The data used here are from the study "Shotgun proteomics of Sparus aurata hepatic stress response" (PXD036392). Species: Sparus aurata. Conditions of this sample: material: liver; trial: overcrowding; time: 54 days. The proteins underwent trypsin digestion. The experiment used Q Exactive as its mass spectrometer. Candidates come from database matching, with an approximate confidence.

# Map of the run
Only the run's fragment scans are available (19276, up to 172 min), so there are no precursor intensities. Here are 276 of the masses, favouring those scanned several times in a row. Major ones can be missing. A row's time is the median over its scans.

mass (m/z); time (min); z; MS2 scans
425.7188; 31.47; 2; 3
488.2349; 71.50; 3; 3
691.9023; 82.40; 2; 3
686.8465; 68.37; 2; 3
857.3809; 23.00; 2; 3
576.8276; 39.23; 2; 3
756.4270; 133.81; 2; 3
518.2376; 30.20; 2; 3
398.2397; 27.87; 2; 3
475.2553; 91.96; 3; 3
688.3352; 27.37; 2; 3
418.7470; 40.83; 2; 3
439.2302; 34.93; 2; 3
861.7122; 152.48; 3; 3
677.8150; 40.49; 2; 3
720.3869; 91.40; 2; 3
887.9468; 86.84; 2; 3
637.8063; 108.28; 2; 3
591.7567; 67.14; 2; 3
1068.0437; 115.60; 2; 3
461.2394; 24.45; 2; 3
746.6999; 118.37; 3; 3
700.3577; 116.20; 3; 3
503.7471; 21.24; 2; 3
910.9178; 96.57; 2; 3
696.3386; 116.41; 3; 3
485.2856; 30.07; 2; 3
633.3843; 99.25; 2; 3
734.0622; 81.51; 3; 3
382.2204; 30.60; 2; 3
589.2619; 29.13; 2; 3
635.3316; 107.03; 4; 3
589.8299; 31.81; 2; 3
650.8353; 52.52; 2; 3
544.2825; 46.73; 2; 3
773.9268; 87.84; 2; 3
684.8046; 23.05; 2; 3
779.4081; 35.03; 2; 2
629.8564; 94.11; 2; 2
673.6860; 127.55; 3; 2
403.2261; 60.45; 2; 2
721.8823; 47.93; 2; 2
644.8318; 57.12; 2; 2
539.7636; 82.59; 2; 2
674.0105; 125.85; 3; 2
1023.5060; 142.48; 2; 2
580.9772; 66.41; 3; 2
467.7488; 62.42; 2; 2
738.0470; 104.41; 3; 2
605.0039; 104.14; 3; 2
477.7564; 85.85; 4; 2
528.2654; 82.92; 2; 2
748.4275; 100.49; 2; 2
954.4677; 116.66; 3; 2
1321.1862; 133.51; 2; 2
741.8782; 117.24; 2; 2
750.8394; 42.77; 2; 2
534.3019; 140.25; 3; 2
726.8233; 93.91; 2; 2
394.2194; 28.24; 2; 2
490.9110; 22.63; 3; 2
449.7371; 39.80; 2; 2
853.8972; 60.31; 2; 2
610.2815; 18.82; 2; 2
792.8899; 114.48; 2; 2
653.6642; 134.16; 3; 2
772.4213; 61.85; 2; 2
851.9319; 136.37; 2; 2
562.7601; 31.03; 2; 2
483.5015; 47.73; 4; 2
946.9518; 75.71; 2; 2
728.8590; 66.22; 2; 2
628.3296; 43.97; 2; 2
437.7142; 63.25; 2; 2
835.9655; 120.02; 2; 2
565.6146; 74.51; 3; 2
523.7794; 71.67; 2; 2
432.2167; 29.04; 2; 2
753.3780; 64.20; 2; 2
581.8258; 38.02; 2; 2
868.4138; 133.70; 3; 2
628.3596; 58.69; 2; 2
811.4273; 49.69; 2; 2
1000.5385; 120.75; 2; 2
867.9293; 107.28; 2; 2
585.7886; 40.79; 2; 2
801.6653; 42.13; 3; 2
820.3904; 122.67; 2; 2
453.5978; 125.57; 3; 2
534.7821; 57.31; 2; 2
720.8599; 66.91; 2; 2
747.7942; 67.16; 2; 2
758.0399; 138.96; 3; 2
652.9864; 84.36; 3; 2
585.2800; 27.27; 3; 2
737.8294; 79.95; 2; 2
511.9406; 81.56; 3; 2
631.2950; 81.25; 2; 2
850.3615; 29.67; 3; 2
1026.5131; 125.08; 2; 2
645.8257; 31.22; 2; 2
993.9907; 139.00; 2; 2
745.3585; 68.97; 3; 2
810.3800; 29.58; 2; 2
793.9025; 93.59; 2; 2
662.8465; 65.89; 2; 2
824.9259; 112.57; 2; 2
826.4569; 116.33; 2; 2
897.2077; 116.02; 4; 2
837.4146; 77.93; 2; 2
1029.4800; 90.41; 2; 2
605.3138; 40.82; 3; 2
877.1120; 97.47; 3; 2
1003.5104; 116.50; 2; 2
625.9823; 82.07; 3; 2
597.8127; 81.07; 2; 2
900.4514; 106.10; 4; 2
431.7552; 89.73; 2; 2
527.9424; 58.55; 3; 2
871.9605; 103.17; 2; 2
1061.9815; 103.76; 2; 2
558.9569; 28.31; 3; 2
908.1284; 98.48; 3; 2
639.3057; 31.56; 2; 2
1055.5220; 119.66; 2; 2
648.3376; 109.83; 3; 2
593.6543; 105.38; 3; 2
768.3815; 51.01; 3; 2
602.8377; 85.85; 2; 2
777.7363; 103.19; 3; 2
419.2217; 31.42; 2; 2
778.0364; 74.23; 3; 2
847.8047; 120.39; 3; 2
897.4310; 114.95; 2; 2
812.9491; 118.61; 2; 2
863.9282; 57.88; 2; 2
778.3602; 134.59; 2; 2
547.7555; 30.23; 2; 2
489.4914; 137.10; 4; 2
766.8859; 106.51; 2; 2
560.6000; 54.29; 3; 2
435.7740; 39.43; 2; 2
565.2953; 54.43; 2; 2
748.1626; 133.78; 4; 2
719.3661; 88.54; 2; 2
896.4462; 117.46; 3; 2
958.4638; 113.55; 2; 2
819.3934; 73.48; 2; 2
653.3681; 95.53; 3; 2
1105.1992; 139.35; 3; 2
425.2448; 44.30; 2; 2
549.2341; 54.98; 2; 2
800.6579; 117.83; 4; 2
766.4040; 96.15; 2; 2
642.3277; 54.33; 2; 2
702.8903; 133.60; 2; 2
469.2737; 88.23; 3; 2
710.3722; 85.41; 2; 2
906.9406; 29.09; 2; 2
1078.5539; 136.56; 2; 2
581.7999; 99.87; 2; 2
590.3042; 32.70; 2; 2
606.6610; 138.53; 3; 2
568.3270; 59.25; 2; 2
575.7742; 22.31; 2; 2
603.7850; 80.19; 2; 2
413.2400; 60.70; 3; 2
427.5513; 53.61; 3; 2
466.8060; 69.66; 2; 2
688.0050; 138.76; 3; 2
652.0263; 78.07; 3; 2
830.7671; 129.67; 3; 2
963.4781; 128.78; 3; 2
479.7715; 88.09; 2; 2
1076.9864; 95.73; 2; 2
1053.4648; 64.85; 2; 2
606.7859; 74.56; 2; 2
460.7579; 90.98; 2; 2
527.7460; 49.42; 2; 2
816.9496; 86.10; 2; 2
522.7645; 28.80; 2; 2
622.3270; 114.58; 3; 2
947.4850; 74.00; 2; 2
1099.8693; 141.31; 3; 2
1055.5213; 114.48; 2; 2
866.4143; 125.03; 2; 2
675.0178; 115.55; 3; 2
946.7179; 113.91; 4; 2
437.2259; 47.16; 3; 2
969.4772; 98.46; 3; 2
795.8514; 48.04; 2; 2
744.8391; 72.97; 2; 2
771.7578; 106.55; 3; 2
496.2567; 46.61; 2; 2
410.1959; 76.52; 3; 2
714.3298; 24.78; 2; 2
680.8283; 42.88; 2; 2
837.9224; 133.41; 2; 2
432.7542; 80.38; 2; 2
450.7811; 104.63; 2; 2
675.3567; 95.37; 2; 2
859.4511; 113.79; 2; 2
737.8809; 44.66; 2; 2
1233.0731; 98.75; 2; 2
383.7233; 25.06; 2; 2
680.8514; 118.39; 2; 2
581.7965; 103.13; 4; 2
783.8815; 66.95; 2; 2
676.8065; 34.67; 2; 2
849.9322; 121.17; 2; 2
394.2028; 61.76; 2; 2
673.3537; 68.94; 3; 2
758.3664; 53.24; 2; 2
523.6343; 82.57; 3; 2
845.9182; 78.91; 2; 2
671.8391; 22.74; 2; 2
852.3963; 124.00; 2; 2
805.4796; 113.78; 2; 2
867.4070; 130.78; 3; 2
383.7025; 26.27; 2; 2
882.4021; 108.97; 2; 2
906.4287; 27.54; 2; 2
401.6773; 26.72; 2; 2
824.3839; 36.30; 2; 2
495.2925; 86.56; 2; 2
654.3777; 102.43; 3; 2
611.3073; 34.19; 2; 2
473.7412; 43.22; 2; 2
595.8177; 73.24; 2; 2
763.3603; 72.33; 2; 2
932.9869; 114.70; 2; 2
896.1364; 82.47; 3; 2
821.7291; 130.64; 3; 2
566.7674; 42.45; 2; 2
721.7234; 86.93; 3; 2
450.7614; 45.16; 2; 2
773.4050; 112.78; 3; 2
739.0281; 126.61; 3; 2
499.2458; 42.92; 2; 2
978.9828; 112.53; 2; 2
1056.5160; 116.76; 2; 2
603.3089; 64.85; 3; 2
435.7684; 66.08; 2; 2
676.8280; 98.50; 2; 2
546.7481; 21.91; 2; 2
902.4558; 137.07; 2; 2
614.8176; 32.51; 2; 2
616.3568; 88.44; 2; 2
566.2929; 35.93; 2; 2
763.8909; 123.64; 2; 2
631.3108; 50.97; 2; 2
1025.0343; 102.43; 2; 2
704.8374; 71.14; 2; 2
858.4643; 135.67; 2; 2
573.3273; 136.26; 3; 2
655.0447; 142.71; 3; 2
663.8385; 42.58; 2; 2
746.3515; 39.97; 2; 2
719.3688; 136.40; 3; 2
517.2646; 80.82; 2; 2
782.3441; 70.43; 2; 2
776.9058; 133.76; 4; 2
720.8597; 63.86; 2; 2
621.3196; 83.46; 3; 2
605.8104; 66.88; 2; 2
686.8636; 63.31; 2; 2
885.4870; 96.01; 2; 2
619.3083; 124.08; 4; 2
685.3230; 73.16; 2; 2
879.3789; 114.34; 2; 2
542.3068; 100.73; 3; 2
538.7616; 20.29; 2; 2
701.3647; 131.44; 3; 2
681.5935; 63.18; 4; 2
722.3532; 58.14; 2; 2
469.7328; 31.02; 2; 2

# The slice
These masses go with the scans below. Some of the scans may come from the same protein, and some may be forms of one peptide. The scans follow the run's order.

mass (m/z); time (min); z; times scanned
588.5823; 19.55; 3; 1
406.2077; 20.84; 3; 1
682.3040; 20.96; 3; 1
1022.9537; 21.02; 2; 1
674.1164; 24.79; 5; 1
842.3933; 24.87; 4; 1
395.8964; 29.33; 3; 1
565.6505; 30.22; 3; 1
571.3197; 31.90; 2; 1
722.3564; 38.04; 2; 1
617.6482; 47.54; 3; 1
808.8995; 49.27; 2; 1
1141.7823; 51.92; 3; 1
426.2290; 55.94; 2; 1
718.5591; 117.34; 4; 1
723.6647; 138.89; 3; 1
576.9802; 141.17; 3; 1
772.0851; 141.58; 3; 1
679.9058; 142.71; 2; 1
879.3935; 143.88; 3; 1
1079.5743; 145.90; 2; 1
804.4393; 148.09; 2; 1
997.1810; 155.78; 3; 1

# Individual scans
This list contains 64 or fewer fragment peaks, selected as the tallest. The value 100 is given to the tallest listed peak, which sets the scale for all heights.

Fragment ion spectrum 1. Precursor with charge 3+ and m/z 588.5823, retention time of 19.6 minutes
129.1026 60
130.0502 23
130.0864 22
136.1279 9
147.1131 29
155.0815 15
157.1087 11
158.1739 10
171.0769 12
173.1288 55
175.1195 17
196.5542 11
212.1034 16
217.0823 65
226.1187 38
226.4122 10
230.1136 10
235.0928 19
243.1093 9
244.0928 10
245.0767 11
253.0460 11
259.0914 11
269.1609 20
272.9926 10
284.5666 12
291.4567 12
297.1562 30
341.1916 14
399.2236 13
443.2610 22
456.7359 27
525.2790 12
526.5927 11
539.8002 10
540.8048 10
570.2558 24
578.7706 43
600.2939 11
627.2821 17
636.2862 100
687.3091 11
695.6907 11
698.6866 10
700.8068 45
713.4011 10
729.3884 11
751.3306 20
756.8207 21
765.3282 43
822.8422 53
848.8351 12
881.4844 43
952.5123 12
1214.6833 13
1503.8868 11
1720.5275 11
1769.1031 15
Identified fragments: 235.09: y2 +DT, 399.22: b7^2, 456.74: b8^2 +D, 578.77: b10^2 +ED, 636.29: b11^2 +D, 700.81: b12^2 +E, 765.33: b13^2 +E, 822.84: b14^2 +D, 217.08: y2-18, 570.26: b10-17^2, 627.28: b11-18^2, 756.82: b13-17^2
Assignment: RVVGNRDDEDDEEDT (99%)
From: Thioredoxin-related transmembrane protein 1 (TMX1, A0A671WCC4)

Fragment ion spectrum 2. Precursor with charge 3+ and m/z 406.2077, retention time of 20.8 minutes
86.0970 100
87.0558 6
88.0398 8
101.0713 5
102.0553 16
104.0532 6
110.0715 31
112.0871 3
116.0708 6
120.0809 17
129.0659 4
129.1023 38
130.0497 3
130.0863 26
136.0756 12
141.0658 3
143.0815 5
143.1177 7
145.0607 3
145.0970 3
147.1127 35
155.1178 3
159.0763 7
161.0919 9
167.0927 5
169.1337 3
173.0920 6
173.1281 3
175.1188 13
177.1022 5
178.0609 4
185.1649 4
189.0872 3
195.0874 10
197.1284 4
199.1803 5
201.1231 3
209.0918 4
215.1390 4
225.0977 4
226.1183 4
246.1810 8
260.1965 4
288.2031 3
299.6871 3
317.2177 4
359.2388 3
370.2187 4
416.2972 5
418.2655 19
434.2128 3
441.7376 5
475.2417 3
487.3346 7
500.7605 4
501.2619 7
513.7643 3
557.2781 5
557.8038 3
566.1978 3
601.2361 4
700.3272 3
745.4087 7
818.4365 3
Identified fragments: 147.11: y1 +K, 416.30: y3 +LR, 487.33: y4 +A, 818.44: y7 +SDE, 195.09: b2 +GH, 601.24: b6, 129.10: y1-18, 130.09: y1-17, 299.69: y5-18^2, 167.09: a2, 86.10: Imm-L/I, 88.04: Imm-D, 102.06: Imm-E, 110.07: Imm-H, 112.09: Imm-R-17, 120.08: Imm-F
Assignment: GHGFSDEALRK (98%)
From: Thioredoxin-related transmembrane protein 1 (TMX1, A0A671WCC4)

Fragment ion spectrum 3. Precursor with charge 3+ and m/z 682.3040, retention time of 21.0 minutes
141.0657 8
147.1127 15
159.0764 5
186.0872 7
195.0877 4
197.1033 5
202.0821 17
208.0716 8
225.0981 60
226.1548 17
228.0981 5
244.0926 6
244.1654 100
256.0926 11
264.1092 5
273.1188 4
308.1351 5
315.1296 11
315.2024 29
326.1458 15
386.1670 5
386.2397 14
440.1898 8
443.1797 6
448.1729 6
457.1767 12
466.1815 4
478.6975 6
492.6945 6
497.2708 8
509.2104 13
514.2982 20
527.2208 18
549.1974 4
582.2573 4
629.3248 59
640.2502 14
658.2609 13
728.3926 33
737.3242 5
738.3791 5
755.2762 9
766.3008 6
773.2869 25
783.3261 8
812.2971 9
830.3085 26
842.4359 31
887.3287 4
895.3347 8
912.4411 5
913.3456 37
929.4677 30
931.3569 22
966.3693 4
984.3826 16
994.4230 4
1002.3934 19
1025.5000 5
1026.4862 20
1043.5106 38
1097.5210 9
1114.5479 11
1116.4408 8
Identified fragments: 147.11: y1 +K, 244.17: y2 +P, 315.20: y3 +A, 386.24: y4 +A, 514.30: y5 +Q, 629.32: y6 +D, 728.39: y7 +V, 842.44: y8 +N, 929.47: y9 +S, 1043.51: y10 +N, 1114.55: y11 +A, 225.10: b2 +SH, 326.15: b3 +T, 440.19: b5 +GG, 527.22: b6 +S, 658.26: b7 +M, 773.29: b8 +D, 830.31: b9 +G, 931.36: b10 +T, 466.18: b10^2, 1002.39: b11 +A, 1116.44: b12 +N, 766.30: b16^2, 226.15: y2-18, 497.27: y5-17, 912.44: y9-17, 1025.50: y10-18, 1026.49: y10-17, 1097.52: y11-17, 308.14: b3-18, 509.21: b6-18, 640.25: b7-18, 755.28: b8-18, 812.30: b9-18, 913.35: b10-18, 457.18: b10-18^2, 984.38: b11-18, 492.69: b11-18^2, 197.10: a2, 141.07: internal TG-18, 159.08: internal TG, 186.09: internal AN, 202.08: internal NS, 244.09: internal DQ, 273.12: internal ANS, 315.13: internal DQA, 386.17: internal DQAA
Assignment: SHTGGSMDGTANSNVDQAAPK (99%)
From: N-myc downstream regulated 1a (NDRG1, A0A671YEM3)

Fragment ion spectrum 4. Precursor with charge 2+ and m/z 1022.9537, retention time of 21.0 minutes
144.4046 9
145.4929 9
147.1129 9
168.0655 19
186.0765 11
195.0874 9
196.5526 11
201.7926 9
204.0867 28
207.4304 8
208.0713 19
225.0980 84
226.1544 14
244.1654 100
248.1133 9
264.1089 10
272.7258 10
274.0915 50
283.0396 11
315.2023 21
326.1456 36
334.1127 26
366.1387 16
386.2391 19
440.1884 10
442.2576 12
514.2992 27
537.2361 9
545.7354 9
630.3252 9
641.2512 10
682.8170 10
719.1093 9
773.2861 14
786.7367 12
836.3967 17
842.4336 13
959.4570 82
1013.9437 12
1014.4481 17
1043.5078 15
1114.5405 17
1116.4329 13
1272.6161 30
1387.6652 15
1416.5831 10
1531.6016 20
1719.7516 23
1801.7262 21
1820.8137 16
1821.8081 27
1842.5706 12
Same neutral mass as scan 3, at another charge and at about the same time. Recurring here: that scan's y1, y2, y3, y4, y5, y8, y10 and y11.
Identified fragments: 147.11: y1 +K, 244.17: y2 +P, 315.20: y3 +A, 386.24: y4 +A, 514.30: y5 +Q, 842.43: y8 +NVD, 1043.51: y10 +NS, 1114.54: y11 +A, 1272.62: y13 +GT, 1719.75: y18, 1820.81: y19 +T, 225.10: b2 +SH, 326.15: b3 +T, 440.19: b5 +GG, 773.29: b8 +SMD, 1116.43: b12, 1416.58: b15 +SNV, 1531.60: b16 +D, 1801.73: b19 +QAA, 226.15: y2-18, 1013.94: p-18^2, 1014.45: p-17^2, 1821.81: y19 13C
Assignment: SHTGGSMDGTANSNVDQAAPK (99%)
From: N-myc downstream regulated 1a (NDRG1, A0A671YEM3)

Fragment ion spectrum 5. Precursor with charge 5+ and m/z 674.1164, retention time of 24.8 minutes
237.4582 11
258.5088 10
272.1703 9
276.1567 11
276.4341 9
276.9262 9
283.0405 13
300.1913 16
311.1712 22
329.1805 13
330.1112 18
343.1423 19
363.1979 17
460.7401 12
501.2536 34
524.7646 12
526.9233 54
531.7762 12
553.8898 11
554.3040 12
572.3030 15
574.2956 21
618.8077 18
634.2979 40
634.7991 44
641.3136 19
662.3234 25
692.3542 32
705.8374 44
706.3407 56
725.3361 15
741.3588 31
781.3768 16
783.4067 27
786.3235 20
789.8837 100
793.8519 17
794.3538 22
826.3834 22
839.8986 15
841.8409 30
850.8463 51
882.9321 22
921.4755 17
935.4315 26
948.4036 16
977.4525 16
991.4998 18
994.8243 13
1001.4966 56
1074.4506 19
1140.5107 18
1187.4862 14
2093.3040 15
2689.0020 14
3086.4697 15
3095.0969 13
Identified fragments: 554.30: y4, 783.41: y6 +QT, 460.74: y7^2 +H, 991.50: y8 +A, 531.78: y9^2 +A, 618.81: y11^2 +SS, 662.32: y12^2 +S, 705.84: y13^2 +S, 741.36: y14^2 +A, 789.88: y15^2 +P, 526.92: y15^3, 329.18: b3 +LNT, 781.38: y15-17^2, 311.17: b3-18, 793.85: b16-18^2, 794.35: b16-17^2, 706.34: y13^2 13C
Assignment: LNTAGAESTSDRQDASPSPASSSSAAHQTEHLR (90%)
From: Cullin 7 (CUL7, A0A671YEL9)

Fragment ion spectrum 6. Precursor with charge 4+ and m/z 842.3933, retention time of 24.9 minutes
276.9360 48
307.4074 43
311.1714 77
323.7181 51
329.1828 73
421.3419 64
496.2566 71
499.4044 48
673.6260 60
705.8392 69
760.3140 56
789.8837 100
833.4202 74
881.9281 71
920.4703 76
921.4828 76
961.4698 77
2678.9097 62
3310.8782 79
The same neutral mass as scan 5, at another charge and at about the same time. Shared peaks include scan 5's b3, y13^2 and y15^2.
Identified fragments: 920.47: y7, 496.26: y8^2 +A, 705.84: y13^2, 789.88: y15^2 +PA, 881.93: y17^2 +PS, 329.18: b3 +LNT, 311.17: b3-18
Assignment: LNTAGAESTSDRQDASPSPASSSSAAHQTEHLR (60%)
From: Cullin 7 (CUL7, A0A671YEL9), if the peptide is right

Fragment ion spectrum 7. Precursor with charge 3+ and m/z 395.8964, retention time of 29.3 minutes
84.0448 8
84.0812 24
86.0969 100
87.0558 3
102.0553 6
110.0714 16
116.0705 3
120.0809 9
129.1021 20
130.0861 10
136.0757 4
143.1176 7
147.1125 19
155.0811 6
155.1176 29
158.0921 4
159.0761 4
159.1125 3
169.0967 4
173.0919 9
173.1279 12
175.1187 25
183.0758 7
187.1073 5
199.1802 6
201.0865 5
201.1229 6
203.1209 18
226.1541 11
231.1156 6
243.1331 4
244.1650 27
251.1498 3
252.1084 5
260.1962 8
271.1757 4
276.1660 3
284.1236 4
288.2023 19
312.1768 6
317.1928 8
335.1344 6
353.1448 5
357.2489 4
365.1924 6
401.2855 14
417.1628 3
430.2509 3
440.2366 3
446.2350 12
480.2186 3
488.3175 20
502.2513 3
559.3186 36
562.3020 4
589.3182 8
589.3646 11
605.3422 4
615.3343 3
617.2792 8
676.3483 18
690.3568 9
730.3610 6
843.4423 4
Identified fragments: 147.11: y1 +K, 244.17: y2 +P, 357.25: y3 +L, 129.10: y1-18, 130.09: y1-17, 226.15: y2-18, 187.11: a2, 365.19: internal IHN, 480.22: internal DIHN, 502.25: internal IHNH, 84.08: Imm-K-17, 86.10: Imm-L/I, 87.06: Imm-N, 110.07: Imm-H
Assignment: VDIHNHILPK (90%)
From: 2-amino-3-carboxymuconate-6-semialdehyde decarboxylase (ACMSD, A0A671VSR5)

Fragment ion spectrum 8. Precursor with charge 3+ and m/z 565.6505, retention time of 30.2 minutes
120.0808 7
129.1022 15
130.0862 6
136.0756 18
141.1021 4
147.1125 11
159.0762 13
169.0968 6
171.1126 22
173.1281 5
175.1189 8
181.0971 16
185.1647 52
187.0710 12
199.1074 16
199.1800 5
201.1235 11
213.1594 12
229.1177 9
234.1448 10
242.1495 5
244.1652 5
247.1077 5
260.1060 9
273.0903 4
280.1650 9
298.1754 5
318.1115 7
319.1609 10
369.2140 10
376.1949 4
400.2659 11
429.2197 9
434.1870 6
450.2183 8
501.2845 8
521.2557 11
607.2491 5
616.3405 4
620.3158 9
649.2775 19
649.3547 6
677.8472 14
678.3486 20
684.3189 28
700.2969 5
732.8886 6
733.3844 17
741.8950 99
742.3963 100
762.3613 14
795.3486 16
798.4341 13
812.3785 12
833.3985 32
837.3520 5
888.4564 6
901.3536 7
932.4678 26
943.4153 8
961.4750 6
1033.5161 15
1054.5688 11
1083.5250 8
Identified fragments: 147.11: y1 +K, 244.17: y2 +P, 400.27: y3 +R, 616.34: y5 +TD, 1054.57: y9, 649.35: y11^2 +SR, 741.90: y13^2 +GQ, 798.43: y14^2 +I, 213.16: b2 +VI, 129.10: y1-18, 130.09: y1-17, 732.89: y13-18^2, 733.38: y13-17^2, 185.16: a2, 429.22: internal GQSR, 742.40: y13^2 13C
Assignment: VIGQSRPPIMTDRPK (99%)
From: Cytochrome P450, family 2, subfamily AD, polypeptide 3 (LOC115592005, A0A671VXF0)
Probably co-isolated: DAMQYASESK, 2+, precursor 565.25. Ions: 187.07: b2, 234.14: y2, 318.11: b3, 450.22: y4, 521.26: y5, 684.32: y6, 812.38: y7, 943.42: y8

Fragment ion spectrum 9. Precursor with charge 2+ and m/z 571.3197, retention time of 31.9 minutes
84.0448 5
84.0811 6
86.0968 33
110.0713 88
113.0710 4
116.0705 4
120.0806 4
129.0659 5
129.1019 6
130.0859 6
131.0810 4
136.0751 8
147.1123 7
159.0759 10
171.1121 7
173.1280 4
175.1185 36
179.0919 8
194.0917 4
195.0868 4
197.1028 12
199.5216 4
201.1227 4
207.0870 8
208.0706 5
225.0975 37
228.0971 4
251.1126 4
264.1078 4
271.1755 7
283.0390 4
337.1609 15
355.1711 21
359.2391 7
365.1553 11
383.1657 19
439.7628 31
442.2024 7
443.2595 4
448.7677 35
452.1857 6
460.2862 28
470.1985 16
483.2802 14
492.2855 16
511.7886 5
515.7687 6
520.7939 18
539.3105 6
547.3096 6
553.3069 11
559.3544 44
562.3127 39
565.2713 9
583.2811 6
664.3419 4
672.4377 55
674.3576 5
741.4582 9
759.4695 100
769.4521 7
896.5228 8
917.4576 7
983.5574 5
Identified fragments: 175.12: y1 +R, 359.24: y3 +AL, 460.29: y4 +T, 559.35: y5 +V, 672.44: y6 +L, 759.47: y7 +S, 896.52: y8 +H, 448.77: y8^2, 983.56: y9 +S, 492.29: y9^2, 520.79: y10^2 +G, 159.08: b2 +TG, 383.17: b4 +SH, 470.20: b5 +S, 583.28: b6 +L, 271.18: y2-17, 443.26: y4-17, 741.46: y7-18, 439.76: y8-18^2, 483.28: y9-18^2, 511.79: y10-18^2, 228.10: b3-18, 365.16: b4-18, 452.19: b5-18, 565.27: b6-18, 664.34: b7-18, 131.08: a2, 355.17: a4, 442.20: a5, 562.31: p-18^2, 173.13: internal SL-28, 197.10: internal SH-28, 201.12: internal SL, 207.09: internal SH-18, 225.10: internal SH, 86.10: Imm-L/I, 110.07: Imm-H
Assignment: TGSHSLVTALR (99%)
From: Chromosome 11 open reading frame 54 (C11orf54, A0A671U1P1)

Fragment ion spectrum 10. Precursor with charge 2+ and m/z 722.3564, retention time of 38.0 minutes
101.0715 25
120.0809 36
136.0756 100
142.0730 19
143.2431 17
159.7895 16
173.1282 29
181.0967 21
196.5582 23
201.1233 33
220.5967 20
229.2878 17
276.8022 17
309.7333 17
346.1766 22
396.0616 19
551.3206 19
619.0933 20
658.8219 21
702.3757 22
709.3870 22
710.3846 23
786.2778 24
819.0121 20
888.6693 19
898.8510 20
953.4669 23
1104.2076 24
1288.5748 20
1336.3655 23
Identified fragments: 551.32: y4, 709.39: y6 +GT, 201.12: b2 +VT, 346.18: b3-18, 173.13: a2, 101.07: Imm-Q, 136.08: Imm-Y
Assignment: VTYQDQGTYIQK (90%)
From: Uncharacterized LOC115582575 (wu:fc21g02, A0A671VN21)

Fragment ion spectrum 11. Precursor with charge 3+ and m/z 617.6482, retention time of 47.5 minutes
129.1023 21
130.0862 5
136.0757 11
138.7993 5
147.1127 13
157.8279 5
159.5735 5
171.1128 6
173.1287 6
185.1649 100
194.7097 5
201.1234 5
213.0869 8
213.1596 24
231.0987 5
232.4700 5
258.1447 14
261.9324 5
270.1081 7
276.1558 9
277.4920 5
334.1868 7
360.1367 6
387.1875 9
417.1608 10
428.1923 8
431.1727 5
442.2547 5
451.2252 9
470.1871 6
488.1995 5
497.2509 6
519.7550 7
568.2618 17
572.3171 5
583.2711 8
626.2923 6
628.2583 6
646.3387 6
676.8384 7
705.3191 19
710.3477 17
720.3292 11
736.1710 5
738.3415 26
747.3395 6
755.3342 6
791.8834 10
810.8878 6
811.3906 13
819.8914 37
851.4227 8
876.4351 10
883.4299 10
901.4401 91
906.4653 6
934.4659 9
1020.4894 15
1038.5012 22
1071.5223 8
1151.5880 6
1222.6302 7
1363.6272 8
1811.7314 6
Identified fragments: 147.11: y1 +K, 276.16: y2 +E, 568.26: y4 +YE, 705.32: y5 +H, 901.44: y7 +PV, 451.23: y7^2, 1038.50: y8 +H, 519.76: y8^2, 1151.59: y9 +L, 1222.63: y10 +A, 819.89: y14^2, 876.44: y15^2 +L, 213.16: b2 +VL, 129.10: y1-18, 130.09: y1-17, 258.14: y2-18, 387.19: y3-18, 883.43: y7-18, 1020.49: y8-18, 810.89: y14-18^2, 185.16: a2, 171.11: internal LG, 213.09: internal TE-18, 231.10: internal TE, 334.19: internal HPV, 417.16: internal GTEE, 497.25: internal PVHY, 626.29: internal PVHYE, 755.33: internal PVHYEE, 136.08: Imm-Y
Assignment: VLGTEEALHPVHYEEK (99%)
From: Amine oxidase (mao, A0A671TPY8)

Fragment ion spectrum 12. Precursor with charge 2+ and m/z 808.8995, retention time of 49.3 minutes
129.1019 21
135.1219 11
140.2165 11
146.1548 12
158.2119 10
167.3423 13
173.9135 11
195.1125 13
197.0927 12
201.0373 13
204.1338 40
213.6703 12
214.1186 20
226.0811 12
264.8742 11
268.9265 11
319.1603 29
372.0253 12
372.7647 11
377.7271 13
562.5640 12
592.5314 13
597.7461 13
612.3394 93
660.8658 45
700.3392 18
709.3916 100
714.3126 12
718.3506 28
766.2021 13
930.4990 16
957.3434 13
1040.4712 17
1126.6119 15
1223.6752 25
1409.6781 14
Identified fragments: 204.13: y2 +GK, 319.16: y3 +N(deam), 718.35: y6 +HYV, 930.50: y8 +LV, 214.12: b2 +VN, 129.10: y1-18, 197.09: b2-17
Assignment: VNEQESLVHYVN(deam)GK (90%)
From: Amine oxidase (mao, A0A671TPY8)

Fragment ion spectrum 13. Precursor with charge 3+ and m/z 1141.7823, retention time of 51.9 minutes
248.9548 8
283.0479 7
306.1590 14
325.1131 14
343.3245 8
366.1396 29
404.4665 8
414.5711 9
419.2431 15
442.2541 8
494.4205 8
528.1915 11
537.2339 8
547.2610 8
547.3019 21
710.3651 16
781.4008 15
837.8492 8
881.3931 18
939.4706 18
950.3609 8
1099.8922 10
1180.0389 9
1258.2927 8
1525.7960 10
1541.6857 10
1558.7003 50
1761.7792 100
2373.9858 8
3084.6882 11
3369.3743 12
Identified fragments: -
Assignment: none found

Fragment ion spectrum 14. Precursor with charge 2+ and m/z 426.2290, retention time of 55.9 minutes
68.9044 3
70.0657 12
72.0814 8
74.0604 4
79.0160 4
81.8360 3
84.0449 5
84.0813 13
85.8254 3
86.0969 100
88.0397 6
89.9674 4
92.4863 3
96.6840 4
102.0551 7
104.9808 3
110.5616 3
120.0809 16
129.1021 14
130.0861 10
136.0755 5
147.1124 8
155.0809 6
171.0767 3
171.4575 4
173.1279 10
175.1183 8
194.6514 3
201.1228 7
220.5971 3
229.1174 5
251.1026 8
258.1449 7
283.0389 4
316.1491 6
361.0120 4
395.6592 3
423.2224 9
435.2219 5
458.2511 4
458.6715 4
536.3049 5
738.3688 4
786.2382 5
Identified fragments: 147.11: y1 +K, 423.22: y3 +FE, 536.30: y4 +L, 738.37: y6 +SD, 201.12: b2 +LS, 316.15: b3 +D, 129.10: y1-18, 130.09: y1-17, 258.14: y2-18, 173.13: a2, 229.12: internal DL, 84.04: Imm-E-18, 84.08: Imm-K-17, 86.10: Imm-L/I, 88.04: Imm-D, 102.06: Imm-E, 120.08: Imm-F
Assignment: LSDLFEK (70%)
From: Sorting nexin (SNX5, A0A671YVH5), if the peptide is right

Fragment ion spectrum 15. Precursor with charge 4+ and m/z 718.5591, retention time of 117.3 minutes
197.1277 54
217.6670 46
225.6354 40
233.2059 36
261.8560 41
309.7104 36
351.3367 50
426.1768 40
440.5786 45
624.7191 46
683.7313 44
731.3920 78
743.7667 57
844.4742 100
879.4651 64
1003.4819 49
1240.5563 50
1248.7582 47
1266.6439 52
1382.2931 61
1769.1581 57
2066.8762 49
Identified fragments: -
Assignment: unidentified

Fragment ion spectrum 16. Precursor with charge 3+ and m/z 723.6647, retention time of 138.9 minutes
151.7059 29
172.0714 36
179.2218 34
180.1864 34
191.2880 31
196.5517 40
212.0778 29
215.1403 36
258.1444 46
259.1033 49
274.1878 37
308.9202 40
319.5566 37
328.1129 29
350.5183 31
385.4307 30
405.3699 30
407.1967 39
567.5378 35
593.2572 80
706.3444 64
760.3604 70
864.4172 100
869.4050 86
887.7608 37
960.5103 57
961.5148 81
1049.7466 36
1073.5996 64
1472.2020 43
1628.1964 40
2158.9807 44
Identified fragments: 407.20: y3 +MEK, 593.26: y5 +GE, 706.34: y6 +L, 869.41: y7 +Y, 864.42: y14^2, 258.14: y2-18, 328.11: internal PDD, 760.36: internal PRDYID
Assignment: NPDDPRDYIDVYLGEMEK (90%)
From: Cytochrome P450, family 2, subfamily AD, polypeptide 3 (LOC115592005, A0A671VXF0)

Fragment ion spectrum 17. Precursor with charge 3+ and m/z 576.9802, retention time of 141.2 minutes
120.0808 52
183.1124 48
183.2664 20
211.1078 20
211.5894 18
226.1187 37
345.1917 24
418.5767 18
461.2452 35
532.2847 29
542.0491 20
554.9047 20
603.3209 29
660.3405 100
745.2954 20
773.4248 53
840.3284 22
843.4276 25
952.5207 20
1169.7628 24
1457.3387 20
Identified fragments: 461.25: y5, 532.28: y6 +A, 603.32: y7 +A, 660.34: y8 +G, 773.42: y9 +L, 843.43: b8, 211.11: b2-18, 226.12: internal PGA, 120.08: Imm-F
Assignment: EVELPGAFILGAAGAASR (90%)
From: Chromosome 11 open reading frame 54 (C11orf54, A0A671U1P1)

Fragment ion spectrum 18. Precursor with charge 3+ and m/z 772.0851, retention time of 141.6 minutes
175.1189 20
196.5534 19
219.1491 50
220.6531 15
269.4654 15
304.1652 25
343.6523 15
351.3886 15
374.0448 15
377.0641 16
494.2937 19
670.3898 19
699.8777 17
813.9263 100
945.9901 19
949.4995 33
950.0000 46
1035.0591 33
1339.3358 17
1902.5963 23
Identified fragments: 175.12: y1 +R, 494.29: y8^2, 699.88: y12^2, 813.93: y14^2 +PM, 949.50: y17^2 +GTL, 304.17: b3 +FVG, 670.39: b7-18, 219.15: a2, 950.00: y17^2 13C
Assignment: FVGLGTLPMQAPDLAVLEMRR (90%)
From: 2-amino-3-carboxymuconate-6-semialdehyde decarboxylase (ACMSD, A0A671VSR5)

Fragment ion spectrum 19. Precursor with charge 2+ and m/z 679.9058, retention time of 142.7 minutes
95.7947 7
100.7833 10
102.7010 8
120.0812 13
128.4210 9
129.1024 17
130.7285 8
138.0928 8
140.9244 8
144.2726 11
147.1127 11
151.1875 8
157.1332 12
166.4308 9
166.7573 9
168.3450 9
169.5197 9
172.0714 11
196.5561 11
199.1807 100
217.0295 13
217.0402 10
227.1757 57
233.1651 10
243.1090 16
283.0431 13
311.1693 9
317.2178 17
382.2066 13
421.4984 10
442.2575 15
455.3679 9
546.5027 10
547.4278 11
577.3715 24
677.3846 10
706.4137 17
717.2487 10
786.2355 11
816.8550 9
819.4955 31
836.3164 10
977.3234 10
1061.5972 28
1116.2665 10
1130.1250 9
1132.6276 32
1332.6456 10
Identified fragments: 147.11: y1 +K, 317.22: y3 +GL, 577.37: y5 +FL, 706.41: y6 +E, 819.50: y7 +L, 1061.60: y10 +GNA, 1132.63: y11 +A, 227.18: b2 +LL, 129.10: y1-18, 199.18: a2, 172.07: internal GN, 243.11: internal AGN, 120.08: Imm-F
Assignment: LLAGNALEFLGLK (99%)
From: 2-amino-3-carboxymuconate-6-semialdehyde decarboxylase (ACMSD, A0A671VSR5)

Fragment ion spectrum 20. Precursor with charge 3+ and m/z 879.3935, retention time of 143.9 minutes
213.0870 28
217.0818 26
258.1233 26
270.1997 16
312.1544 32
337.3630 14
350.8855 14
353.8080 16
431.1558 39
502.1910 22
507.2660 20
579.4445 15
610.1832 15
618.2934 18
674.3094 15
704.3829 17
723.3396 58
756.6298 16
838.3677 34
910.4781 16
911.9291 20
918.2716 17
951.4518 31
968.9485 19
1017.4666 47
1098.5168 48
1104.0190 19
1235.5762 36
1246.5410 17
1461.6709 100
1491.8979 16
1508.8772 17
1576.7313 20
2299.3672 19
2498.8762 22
Identified fragments: 507.27: y4, 723.34: y6 +SE, 838.37: y7 +D, 951.45: y8 +L, 1098.52: y9 +F, 1235.58: y10 +H, 618.29: y10^2, 1461.67: y12 +PE, 968.95: y16^2, 1017.47: y17^2 +P, 431.16: b3 +DEW, 502.19: b4 +A, 217.08: a2, 213.09: internal PD, 258.12: internal WA, 312.15: internal PDV
Assignment: DEWATPDVFNPEHFLDSEGQFR (99%)
From: Cytochrome P450, family 2, subfamily AD, polypeptide 3 (LOC115592005, A0A671VXF0)

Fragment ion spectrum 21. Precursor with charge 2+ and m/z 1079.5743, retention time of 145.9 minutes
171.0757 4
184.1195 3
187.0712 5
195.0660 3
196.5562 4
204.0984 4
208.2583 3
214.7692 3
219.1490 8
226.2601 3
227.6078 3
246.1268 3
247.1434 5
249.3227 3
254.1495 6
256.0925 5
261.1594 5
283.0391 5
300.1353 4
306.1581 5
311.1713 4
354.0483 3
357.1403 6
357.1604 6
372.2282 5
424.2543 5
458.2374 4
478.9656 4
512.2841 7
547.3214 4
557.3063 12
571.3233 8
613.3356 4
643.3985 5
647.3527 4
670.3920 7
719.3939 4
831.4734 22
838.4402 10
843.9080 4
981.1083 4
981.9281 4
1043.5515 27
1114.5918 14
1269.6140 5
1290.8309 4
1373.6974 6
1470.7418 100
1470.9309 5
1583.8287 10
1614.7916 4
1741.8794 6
Identified fragments: 306.16: y2 +MR, 647.35: y5 +VLE, 831.47: y7 +LA, 1043.55: y9 +PD, 1114.59: y10 +A, 1373.70: y12 +MQ, 1470.74: y13 +P, 1583.83: y14 +L, 1741.88: y16 +GT, 247.14: b2 +FV, 557.31: b6-18, 670.39: b7-18, 219.15: a2, 357.16: internal PMQ
Assignment: FVGLGTLPMQAPDLAVLEMR (99%)
From: 2-amino-3-carboxymuconate-6-semialdehyde decarboxylase (ACMSD, A0A671VSR5)

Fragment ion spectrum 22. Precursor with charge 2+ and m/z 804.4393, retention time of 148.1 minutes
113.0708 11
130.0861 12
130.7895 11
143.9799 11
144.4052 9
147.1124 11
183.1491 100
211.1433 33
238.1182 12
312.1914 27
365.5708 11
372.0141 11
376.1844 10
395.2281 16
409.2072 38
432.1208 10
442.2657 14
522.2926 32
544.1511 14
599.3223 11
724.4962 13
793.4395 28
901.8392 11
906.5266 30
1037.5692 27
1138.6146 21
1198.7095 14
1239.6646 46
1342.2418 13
Identified fragments: 147.11: y1 +K, 409.21: y3 +FD, 522.29: y4 +L, 793.44: y7 +ATV, 906.53: y8 +L, 1037.57: y9 +M, 1138.61: y10 +T, 1239.66: y11 +T, 130.09: y1-17, 238.12: b3-18, 183.15: internal PI-28, 211.14: internal PI, 312.19: internal TPI, 376.18: internal LFD
Assignment: GTPITTMLATVLFDK (99%)
From: Cytochrome P450, family 2, subfamily AD, polypeptide 3 (LOC115592005, A0A671VXF0)

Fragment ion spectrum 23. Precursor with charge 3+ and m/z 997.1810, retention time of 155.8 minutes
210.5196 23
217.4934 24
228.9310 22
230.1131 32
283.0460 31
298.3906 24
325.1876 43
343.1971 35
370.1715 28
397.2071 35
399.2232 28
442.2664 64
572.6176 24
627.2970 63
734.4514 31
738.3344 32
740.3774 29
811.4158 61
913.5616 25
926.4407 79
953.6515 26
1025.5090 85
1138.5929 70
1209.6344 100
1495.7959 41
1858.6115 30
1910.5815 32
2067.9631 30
Identified fragments: 397.21: y3 +YSK, 627.30: y5 +TE, 740.38: y6 +I, 811.42: y7 +A, 926.44: y8 +D, 1025.51: y9 +V, 1138.59: y10 +L, 1209.63: y11 +A, 230.11: b3 +AAS, 343.20: b4 +L, 442.27: b5 +V, 325.19: b4-18, 399.22: internal ALVD
Assignment: AASLVTDSSSTFLSQATLALVDAITEYSK (90%)
From: Direct IAP-binding protein with low pI (LOC115566482, A0A671YJA3)

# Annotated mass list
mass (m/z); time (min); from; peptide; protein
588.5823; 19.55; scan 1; RVVGNRDDEDDEEDT; TMX1
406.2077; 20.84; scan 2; GHGFSDEALRK; TMX1
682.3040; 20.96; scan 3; SHTGGSMDGTANSNVDQAAPK; NDRG1
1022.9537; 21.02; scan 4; SHTGGSMDGTANSNVDQAAPK; NDRG1
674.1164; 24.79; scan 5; LNTAGAESTSDRQDASPSPASSSSAAHQTEHLR; CUL7
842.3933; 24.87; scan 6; LNTAGAESTSDRQDASPSPASSSSAAHQTEHLR (uncertain); CUL7, if the peptide is right
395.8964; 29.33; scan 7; VDIHNHILPK; ACMSD
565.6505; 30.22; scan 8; VIGQSRPPIMTDRPK; Cytochrome P450, family 2, subfamily AD, polypeptide 3 (A0A671VXF0)
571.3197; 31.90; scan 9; TGSHSLVTALR; C11orf54
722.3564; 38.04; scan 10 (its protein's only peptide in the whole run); VTYQDQGTYIQK; wu:fc21g02 (rests on one peptide)
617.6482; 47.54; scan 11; VLGTEEALHPVHYEEK; mao
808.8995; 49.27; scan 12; VNEQESLVHYVN(deam)GK; mao
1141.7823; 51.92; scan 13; unknown; -
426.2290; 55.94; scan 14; LSDLFEK (uncertain); SNX5, if the peptide is right
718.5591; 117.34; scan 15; unknown; -
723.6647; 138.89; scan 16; NPDDPRDYIDVYLGEMEK; Cytochrome P450, family 2, subfamily AD, polypeptide 3 (A0A671VXF0)
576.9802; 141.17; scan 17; EVELPGAFILGAAGAASR; C11orf54
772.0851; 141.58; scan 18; FVGLGTLPMQAPDLAVLEMRR; ACMSD
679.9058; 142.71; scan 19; LLAGNALEFLGLK; ACMSD
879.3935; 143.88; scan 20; DEWATPDVFNPEHFLDSEGQFR; Cytochrome P450, family 2, subfamily AD, polypeptide 3 (A0A671VXF0)
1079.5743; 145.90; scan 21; FVGLGTLPMQAPDLAVLEMR; ACMSD
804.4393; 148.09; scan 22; GTPITTMLATVLFDK; Cytochrome P450, family 2, subfamily AD, polypeptide 3 (A0A671VXF0)
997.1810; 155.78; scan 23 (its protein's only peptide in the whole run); AASLVTDSSSTFLSQATLALVDAITEYSK; Direct IAP-binding protein with low pI (A0A671YJA3) (rests on one peptide)

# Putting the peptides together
- Scans 1 and 2: 2 peptides of Thioredoxin-related transmembrane protein 1 (TMX1, A0A671WCC4). These scans cover residues 288-313 of its 313 residues.
- Scans 7, 18, 19 and 21: 4 peptides of 2-amino-3-carboxymuconate-6-semialdehyde decarboxylase (ACMSD, A0A671VSR5). These scans cover residues 3-12, 111-131 and 319-331 of its 336 residues.
- Scans 8, 16, 20 and 22: 4 peptides of Cytochrome P450, family 2, subfamily AD, polypeptide 3 (LOC115592005, A0A671VXF0). These scans cover residues 261-278, 335-349 and 389-425 of its 493 residues.
- Scans 9 and 17: 2 peptides of Chromosome 11 open reading frame 54 (C11orf54, A0A671U1P1). These scans cover residues 90-107 and 183-193 of its 319 residues.
- Scans 11 and 12: 2 peptides of Amine oxidase (mao, A0A671TPY8). These scans cover residues 133-146 and 422-437 of its 574 residues.